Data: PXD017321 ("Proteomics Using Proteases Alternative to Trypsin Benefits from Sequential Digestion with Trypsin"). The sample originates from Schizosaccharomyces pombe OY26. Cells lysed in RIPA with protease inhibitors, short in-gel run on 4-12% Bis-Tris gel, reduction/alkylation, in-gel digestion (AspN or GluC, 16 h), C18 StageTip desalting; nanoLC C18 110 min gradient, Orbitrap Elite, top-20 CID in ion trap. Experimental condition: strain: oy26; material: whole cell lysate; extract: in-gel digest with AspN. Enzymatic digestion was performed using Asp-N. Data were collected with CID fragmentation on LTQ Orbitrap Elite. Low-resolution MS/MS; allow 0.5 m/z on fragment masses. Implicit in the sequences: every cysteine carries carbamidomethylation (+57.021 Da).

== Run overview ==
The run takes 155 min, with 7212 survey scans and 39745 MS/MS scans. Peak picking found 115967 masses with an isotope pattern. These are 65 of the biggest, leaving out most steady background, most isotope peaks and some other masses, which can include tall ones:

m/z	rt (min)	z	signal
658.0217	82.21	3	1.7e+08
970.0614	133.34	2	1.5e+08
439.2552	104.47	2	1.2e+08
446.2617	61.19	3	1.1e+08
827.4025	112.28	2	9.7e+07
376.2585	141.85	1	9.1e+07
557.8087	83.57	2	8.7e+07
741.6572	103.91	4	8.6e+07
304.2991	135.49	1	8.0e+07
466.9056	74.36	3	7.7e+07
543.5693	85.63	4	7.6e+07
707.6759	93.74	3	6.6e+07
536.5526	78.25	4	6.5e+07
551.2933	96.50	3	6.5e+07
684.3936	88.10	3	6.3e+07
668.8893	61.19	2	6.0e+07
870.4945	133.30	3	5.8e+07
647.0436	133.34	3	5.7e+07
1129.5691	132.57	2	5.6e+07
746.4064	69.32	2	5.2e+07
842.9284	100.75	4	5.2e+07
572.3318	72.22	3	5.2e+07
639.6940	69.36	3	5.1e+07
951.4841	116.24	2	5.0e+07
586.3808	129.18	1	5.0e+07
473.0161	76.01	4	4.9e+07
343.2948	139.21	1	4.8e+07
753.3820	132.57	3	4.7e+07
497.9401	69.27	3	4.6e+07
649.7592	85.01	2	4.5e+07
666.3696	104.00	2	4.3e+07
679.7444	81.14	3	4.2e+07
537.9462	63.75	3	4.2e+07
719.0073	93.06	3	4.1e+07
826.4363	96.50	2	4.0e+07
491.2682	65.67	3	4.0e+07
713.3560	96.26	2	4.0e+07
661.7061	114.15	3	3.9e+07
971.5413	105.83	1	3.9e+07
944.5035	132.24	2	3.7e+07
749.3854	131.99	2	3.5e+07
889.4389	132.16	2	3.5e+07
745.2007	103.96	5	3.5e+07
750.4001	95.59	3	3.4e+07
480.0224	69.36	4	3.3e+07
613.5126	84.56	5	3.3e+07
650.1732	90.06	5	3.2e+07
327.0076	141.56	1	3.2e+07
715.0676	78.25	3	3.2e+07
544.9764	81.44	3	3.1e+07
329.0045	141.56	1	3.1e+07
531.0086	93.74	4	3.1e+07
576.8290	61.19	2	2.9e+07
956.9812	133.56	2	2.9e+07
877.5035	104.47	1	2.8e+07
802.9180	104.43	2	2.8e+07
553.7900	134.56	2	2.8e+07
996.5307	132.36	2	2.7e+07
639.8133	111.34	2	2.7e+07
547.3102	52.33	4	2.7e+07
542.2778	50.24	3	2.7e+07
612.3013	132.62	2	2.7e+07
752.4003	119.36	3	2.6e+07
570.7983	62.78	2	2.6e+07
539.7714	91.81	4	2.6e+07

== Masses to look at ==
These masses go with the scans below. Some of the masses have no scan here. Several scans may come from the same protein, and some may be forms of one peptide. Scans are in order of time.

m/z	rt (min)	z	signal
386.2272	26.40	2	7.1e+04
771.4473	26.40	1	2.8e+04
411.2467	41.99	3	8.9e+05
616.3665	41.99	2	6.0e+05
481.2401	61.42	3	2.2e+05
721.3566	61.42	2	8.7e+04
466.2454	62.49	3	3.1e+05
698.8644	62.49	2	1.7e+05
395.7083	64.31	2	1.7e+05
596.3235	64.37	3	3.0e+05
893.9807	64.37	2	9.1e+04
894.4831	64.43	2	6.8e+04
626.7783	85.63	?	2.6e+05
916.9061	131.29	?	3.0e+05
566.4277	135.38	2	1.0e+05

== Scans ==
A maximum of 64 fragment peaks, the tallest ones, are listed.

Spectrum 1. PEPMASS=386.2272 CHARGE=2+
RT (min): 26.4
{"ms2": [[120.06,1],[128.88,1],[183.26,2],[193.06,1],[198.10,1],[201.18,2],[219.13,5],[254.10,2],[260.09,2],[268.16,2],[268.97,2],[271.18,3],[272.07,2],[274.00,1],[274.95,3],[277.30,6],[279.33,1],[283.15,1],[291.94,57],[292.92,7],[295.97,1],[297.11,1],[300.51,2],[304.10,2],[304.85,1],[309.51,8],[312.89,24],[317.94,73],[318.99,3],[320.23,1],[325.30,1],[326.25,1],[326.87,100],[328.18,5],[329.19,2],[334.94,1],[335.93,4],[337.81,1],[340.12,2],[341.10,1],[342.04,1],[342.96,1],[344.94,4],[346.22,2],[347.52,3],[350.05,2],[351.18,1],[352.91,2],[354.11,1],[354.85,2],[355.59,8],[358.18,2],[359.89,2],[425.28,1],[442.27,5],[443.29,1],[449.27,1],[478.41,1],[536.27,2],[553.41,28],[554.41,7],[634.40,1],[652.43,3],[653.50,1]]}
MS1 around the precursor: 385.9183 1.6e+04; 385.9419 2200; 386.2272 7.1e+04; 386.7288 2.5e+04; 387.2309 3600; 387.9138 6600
Peak assignments: 326.87 (b6^2), 317.94 (b6-18^2), 553.41 (b5), 554.41 (b5 13C), 328.18 (b3), 219.13 (y2), 271.18 (b2), 652.43 (b6), 254.10 (b2-17), 536.27 (b5-17), 653.50 (b6 13C)
Sequences that fit:
1) NRGPKVT (confidence 99%)

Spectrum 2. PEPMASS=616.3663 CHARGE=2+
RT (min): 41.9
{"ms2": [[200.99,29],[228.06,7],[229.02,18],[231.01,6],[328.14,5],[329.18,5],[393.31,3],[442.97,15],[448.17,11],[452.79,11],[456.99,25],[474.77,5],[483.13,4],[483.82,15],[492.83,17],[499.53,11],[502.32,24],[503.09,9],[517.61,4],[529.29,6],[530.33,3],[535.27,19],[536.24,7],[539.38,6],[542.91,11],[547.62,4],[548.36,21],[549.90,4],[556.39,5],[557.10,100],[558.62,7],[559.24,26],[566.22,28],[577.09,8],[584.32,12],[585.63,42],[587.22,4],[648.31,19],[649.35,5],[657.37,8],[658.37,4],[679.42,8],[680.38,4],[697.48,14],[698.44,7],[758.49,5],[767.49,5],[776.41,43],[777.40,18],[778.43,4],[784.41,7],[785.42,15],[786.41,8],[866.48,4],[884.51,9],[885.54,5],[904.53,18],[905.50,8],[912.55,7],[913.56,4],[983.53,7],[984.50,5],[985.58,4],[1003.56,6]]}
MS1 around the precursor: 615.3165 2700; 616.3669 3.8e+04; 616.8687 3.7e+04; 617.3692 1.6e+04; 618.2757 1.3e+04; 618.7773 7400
Peak assignments: 557.10 (b10^2), 776.41 (y7), 200.99 (a2), 456.99 (b8^2), 502.32 (y9^2), 648.31 (y6), 535.27 (y5), 229.02 (b2), 904.53 (y8), 777.40 (y7 13C), 697.48 (b6), 584.32 (b5), 448.17 (y4), 452.79 (y8^2), 884.51 (a8), 679.42 (b6-18), 905.50 (y8 13C), 698.44 (b6 13C), 912.55 (b8), 536.24 (y5 13C), 983.53 (b9), 784.41 (b7), 1003.56 (y9), 231.01 (y2-18), 328.14 (b3), 556.39 (a5), 984.50 (b9 13C), 649.35 (y6 13C), 758.49 (y7-18), 767.49 (b7-17), 913.56 (b8 13C)
Sequences that fit:
1) DIVKKISKAET (confidence 99%)

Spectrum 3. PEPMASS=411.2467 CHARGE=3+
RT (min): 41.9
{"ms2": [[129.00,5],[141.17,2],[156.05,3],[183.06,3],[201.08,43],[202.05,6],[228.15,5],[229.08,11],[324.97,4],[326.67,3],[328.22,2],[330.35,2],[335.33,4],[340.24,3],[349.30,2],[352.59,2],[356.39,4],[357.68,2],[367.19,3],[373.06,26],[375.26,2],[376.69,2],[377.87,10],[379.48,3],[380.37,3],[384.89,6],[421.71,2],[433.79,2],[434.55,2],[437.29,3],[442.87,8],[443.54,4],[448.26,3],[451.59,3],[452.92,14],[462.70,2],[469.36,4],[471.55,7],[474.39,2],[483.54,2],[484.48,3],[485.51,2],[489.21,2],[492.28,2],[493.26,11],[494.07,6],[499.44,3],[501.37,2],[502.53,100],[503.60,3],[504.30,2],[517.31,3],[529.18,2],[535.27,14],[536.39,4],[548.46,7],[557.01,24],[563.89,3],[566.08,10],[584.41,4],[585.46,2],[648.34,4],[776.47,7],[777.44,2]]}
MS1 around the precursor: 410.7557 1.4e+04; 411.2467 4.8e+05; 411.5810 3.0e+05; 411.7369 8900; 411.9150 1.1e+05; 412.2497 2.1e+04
Same neutral mass as scan 2, in a different charge state and at about the same time. Shared peaks include scan 2's b5, b10^2, y4, y5, y6, y7, y8^2 and y9^2.
Peak assignments: 502.53 (y9^2), 201.08 (a2), 373.06 (y10^3), 557.01 (b10^2), 452.92 (y8^2), 535.27 (y5), 493.26 (y9-18^2), 229.08 (b2), 776.47 (y7), 584.41 (b5), 536.39 (y5 13C), 648.34 (y6), 448.26 (y4), 777.44 (y7 13C), 328.22 (b3), 585.46 (b5 13C)
Sequences that fit:
1) DIVKKISKAET (confidence 99%)

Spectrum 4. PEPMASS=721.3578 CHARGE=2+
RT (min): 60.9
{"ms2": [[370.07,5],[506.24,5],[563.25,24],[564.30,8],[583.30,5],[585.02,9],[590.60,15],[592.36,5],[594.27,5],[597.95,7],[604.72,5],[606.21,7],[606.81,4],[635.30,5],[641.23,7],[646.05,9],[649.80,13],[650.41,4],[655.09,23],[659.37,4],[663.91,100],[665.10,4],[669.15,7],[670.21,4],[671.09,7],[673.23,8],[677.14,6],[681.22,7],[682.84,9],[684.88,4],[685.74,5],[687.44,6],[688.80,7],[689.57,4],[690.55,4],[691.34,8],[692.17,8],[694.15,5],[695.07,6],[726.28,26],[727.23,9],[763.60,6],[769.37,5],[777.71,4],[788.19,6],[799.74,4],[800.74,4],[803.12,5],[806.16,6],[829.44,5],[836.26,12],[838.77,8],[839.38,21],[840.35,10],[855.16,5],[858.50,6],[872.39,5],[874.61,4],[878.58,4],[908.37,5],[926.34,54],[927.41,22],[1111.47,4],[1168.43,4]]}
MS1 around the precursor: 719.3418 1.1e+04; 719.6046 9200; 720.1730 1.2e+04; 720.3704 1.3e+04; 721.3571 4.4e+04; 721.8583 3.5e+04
Peak assignments: 663.91 (y13^2 or b13^2), 926.34 (y8), 726.28 (y6), 563.25 (y5), 927.41 (y8 13C), 839.38 (y7), 840.35 (y7 13C), 585.02 (y11^2 or b7-18), 727.23 (y6 13C), 564.30 (y5 13C), 370.07 (b5-18), 506.24 (y4), 1111.47 (y10), 1168.43 (y11)
Sequences that fit:
1) DGTGGKSIYGSRFP (confidence 99%)

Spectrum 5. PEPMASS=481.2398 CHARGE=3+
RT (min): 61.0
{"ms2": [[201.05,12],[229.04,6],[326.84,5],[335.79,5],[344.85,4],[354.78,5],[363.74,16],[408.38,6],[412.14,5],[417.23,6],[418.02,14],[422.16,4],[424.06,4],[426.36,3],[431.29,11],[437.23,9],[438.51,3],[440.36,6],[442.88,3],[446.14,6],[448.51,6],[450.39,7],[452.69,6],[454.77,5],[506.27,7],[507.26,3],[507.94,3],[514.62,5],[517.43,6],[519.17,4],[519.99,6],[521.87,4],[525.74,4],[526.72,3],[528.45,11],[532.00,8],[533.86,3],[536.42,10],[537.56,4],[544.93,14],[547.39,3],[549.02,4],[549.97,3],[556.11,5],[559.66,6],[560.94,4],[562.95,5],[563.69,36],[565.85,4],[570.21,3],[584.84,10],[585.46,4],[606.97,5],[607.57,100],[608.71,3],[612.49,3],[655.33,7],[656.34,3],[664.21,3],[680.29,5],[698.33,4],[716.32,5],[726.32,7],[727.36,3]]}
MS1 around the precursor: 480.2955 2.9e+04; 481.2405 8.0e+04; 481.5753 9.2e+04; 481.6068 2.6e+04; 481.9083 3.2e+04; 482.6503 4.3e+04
Same neutral mass as scan 4, in a different charge state and at about the same time. The peaks in common include scan 4's y4, y5 and y6.
Peak assignments: 563.69 (y5), 363.74 (y6^2), 418.02 (y12-18^3), 431.29 (b9-18^2), 584.84 (y11^2), 506.27 (y4), 726.32 (y6), 716.32 (b8), 727.36 (y6 13C), 507.26 (y4 13C)
Sequences that fit:
1) DGTGGKSIYGSRFP (confidence 90%)

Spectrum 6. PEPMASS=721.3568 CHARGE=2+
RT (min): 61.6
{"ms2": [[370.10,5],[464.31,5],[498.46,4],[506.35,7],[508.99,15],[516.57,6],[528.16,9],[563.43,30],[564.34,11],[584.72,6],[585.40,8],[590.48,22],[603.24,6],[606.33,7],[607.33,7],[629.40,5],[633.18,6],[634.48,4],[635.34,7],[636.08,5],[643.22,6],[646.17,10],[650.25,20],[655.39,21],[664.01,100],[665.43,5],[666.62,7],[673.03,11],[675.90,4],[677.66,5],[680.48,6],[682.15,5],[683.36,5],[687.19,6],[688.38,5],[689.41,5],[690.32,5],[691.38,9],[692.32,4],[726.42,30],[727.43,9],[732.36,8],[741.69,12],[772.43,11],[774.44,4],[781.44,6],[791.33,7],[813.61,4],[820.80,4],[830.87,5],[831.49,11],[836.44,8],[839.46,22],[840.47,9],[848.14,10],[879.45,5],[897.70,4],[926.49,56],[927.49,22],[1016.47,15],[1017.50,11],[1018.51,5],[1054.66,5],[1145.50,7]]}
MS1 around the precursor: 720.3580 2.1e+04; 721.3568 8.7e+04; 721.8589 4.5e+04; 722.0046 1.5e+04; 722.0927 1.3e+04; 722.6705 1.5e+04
Same neutral mass as scan 5, in a different charge state. Recurring here: scan 5's y4, y5 and y6.
Peak assignments: 664.01 (y13^2 or b13^2), 926.49 (y8), 726.42 (y6), 563.43 (y5), 927.49 (y8 13C), 839.46 (y7), 590.48 (b12^2), 564.34 (y5 13C), 528.16 (y9^2), 840.47 (y7 13C), 727.43 (y6 13C), 506.35 (y4), 603.24 (b7), 879.45 (b9), 370.10 (b5-18), 1054.66 (y9)
Sequences that fit:
1) DGTGGKSIYGSRFP (confidence 99%)

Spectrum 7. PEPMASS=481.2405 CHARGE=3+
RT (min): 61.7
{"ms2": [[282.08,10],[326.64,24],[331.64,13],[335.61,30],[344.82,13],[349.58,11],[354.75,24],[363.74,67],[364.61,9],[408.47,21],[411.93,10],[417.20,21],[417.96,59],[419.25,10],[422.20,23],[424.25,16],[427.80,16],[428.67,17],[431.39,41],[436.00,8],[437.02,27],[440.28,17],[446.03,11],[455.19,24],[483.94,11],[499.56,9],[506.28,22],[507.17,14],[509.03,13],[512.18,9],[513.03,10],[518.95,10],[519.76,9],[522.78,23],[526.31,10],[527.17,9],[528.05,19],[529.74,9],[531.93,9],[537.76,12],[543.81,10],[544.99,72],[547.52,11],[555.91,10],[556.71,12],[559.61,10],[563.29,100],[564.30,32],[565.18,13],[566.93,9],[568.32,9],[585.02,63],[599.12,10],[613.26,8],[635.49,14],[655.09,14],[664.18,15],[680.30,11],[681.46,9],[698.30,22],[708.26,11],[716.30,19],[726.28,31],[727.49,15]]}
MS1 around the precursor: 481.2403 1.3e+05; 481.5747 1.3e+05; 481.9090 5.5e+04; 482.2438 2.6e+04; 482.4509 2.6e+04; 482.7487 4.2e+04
Same neutral mass as scan 6, at another charge and at about the same time. The peaks in common include that scan's y4, y5, y6 and y9^2.
Peak assignments: 563.29 (y5), 363.74 (y6^2), 585.02 (y11^2), 431.39 (b9-18^2), 564.30 (y5 13C), 726.28 (y6), 506.28 (y4), 528.05 (y9^2), 716.30 (b8), 440.28 (b9^2), 635.49 (y12^2), 419.25 (y3), 512.18 (b11^2)
Sequences that fit:
1) DGTGGKSIYGSRFP (confidence 99%)

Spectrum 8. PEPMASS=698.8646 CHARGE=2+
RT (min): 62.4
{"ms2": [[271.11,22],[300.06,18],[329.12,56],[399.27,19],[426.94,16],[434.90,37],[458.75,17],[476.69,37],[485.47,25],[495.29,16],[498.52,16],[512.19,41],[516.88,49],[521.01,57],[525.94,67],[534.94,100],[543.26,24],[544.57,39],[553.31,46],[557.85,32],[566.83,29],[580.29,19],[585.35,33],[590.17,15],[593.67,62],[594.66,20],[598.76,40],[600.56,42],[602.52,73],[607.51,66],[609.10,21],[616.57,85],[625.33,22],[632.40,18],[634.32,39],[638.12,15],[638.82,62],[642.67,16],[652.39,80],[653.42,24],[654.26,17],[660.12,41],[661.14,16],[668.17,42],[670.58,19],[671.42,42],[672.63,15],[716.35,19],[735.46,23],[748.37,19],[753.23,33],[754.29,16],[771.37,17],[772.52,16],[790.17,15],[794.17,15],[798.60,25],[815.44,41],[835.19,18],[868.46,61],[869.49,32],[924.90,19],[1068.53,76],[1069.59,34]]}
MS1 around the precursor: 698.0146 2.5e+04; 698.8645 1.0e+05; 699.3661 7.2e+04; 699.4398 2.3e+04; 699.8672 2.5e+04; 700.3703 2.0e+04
Against scan 1, the neutral mass is about 625.27 Da heavier. Recurring here: scan 1's b2, b5 and b6.
Peak assignments: 652.39 (b6), 1068.53 (b10), 868.46 (b8), 329.12 (y2), 553.31 (b5), 634.32 (b6-18), 434.90 (b8^2), 1069.59 (y9), 869.49 (b8 13C), 653.42 (b6 13C), 735.46 (b7-18), 271.11 (b2)
Sequences that fit:
1) NRGPKVTDTVYF (confidence 99%)

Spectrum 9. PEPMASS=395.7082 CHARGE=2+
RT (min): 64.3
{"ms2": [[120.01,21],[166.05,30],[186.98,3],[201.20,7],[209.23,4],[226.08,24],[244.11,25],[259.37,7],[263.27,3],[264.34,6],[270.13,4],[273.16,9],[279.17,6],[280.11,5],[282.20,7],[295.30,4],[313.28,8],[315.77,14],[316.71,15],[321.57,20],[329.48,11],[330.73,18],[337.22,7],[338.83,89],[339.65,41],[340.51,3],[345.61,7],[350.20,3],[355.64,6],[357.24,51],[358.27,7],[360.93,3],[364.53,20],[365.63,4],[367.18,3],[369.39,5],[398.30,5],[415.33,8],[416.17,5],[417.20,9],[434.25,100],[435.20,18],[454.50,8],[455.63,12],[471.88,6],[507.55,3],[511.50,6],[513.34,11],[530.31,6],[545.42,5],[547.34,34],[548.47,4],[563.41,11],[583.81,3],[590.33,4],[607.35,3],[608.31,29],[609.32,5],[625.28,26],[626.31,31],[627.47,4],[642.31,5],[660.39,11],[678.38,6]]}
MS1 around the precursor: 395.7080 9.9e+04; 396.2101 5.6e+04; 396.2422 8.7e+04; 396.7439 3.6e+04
Peak assignments: 434.25 (y4), 357.24 (b3), 547.34 (y5), 166.05 (y1), 608.31 (b6-17), 625.28 (b6), 244.11 (b2), 226.08 (b2-18), 120.01 (imm(F)), 435.20 (y4 13C), 417.20 (y4-17), 313.28 (b6^2), 358.27 (b3 13C), 337.22 (y3), 530.31 (y5-17), 609.32 (b6-17 13C), 280.11 (y2), 548.47 (y5 13C), 607.35 (b6-18)
Sequences that fit:
1) DKLPGNF (confidence 99%)

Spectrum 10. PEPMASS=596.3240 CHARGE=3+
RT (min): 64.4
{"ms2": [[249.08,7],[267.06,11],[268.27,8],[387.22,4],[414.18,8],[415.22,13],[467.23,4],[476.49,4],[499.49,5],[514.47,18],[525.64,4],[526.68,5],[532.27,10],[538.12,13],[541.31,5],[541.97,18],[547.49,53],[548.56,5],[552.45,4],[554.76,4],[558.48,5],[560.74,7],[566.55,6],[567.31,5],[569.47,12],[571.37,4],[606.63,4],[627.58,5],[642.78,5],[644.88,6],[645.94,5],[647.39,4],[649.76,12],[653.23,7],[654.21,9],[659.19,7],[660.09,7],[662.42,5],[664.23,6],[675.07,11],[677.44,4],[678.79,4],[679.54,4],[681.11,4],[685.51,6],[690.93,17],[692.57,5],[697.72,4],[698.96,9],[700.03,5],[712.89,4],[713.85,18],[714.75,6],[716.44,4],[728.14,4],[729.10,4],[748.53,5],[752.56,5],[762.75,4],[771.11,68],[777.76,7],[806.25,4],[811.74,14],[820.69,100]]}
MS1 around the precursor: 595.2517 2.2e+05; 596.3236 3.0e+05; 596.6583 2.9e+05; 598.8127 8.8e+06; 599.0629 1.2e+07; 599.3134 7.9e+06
Peak assignments: 820.69 (b15^2), 771.11 (b14^2), 547.49 (b15^3), 514.47 (b14^3), 541.97 (b10^2), 713.85 (b13^2 or y13-18^2), 811.74 (b15-18^2), 569.47 (b5), 649.76 (b12^2)
Sequences that fit:
1) DVKIIKSGQLSQENVE (confidence 90%)

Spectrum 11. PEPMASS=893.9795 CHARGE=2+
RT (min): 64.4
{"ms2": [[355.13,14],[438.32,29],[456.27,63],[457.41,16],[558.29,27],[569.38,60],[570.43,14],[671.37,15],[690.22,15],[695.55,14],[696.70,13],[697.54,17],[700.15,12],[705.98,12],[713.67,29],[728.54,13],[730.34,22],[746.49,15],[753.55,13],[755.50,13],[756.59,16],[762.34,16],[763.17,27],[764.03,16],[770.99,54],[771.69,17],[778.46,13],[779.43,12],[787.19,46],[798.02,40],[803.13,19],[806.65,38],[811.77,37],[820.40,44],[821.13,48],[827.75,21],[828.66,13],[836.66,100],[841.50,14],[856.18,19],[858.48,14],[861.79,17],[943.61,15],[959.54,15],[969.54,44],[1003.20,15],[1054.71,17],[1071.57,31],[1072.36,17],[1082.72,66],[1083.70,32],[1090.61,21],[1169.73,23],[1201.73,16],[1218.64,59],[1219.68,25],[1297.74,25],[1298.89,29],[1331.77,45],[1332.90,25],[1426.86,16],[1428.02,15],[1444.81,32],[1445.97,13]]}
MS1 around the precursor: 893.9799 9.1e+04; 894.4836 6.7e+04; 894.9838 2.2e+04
The same neutral mass as scan 10, in a different charge state and at about the same time. The peaks in common include that scan's b5, b14^2 and b15^2.
Peak assignments: 836.66 (y15^2), 1082.72 (b10), 456.27 (b4), 569.38 (b5), 1218.64 (y11), 770.99 (b14^2), 787.19 (y14^2), 1331.77 (y12), 969.54 (b9), 820.40 (b15^2), 1083.70 (b10 13C), 1444.81 (y13), 438.32 (b4-18), 1297.74 (b12), 1332.90 (y12 13C), 1219.68 (y11 13C), 1169.73 (b11), 1090.61 (y10), 697.54 (b6), 1054.71 (a10), 1426.86 (b13), 457.41 (b4 13C), 756.59 (a7), 1428.02 (b13 13C), 570.43 (b5 13C), 841.50 (b8), 1445.97 (y13 13C)
Sequences that fit:
1) DVKIIKSGQLSQENVE (confidence 99%)

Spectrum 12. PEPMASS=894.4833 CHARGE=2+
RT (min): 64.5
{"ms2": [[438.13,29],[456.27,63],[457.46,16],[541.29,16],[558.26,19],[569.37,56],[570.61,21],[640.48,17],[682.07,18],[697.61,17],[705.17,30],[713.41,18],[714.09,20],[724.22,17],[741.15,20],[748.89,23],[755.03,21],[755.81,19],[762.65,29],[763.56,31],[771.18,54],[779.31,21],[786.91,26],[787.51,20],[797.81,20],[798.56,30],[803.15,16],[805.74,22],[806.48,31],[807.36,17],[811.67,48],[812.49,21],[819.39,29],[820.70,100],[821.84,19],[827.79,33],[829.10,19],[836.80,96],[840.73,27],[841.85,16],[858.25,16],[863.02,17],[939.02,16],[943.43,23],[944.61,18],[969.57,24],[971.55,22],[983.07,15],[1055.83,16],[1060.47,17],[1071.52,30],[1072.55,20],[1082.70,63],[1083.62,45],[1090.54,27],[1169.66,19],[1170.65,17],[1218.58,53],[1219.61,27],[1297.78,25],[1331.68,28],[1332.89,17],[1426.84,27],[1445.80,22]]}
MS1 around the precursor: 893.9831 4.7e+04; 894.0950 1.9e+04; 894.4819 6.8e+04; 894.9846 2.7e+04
Peak assignments: 820.70 (b15^2), 836.80 (y15^2), 1082.70 (b10), 456.27 (b4), 569.37 (b5), 771.18 (b14^2), 1218.58 (y11), 1083.62 (b10 13C), 705.17 (y6), 1331.68 (y12), 1219.61 (y11 13C), 1090.54 (y10), 1426.84 (b13), 786.91 (y14^2), 1297.78 (b12), 969.57 (b9), 714.09 (b13^2 or y13-18^2), 1169.66 (b11), 1170.65 (b11 13C), 697.61 (b6), 541.29 (a5), 457.46 (b4 13C)
Sequences that fit:
1) DVKIIKSGQLSQENVE via the M+1 peak (confidence 99%)

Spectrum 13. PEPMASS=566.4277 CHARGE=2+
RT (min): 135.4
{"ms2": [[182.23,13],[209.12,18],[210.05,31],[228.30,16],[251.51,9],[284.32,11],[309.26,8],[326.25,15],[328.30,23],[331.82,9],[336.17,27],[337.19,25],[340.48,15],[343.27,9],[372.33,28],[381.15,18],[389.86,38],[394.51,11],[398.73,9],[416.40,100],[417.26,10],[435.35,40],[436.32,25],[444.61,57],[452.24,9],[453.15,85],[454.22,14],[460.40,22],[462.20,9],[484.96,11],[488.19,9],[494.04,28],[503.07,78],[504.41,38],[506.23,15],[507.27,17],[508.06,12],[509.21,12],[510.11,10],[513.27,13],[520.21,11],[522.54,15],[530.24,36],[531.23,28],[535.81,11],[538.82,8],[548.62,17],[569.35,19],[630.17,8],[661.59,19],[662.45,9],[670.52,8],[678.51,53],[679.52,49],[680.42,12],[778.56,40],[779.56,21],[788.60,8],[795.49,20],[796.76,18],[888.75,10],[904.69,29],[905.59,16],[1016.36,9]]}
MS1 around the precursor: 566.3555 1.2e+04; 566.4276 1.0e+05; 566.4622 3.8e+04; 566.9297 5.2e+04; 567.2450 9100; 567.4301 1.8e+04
Peak assignments: -
Sequences that fit: not identified

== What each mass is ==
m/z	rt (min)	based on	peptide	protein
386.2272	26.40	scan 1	NRGPKVT	cyp4
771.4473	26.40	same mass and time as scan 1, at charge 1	NRGPKVT	cyp4
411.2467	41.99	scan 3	DIVKKISKAET	cyp4
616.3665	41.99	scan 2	DIVKKISKAET	cyp4
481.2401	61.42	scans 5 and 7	DGTGGKSIYGSRFP	cyp4
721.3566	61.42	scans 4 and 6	DGTGGKSIYGSRFP	cyp4
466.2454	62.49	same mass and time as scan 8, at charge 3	NRGPKVTDTVYF	cyp4
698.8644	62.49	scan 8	NRGPKVTDTVYF	cyp4
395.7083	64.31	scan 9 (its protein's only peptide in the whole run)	DKLPGNF	ats1 (rests on one peptide)
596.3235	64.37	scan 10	DVKIIKSGQLSQENVE	cyp4
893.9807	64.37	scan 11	DVKIIKSGQLSQENVE	cyp4
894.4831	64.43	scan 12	DVKIIKSGQLSQENVE via the M+1 peak	cyp4
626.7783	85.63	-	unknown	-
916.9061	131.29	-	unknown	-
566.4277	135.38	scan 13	unknown	-

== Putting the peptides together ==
- Scans 1, 2, 3, 4, 5, 6, 7, 8, 10, 11 and 12: 5 peptides of Peptidyl-prolyl cis-trans isomerase B (cyp4, O94273). These scans cover residues 20-31, 94-107, 160-170 and 179-194 of its 201 residues.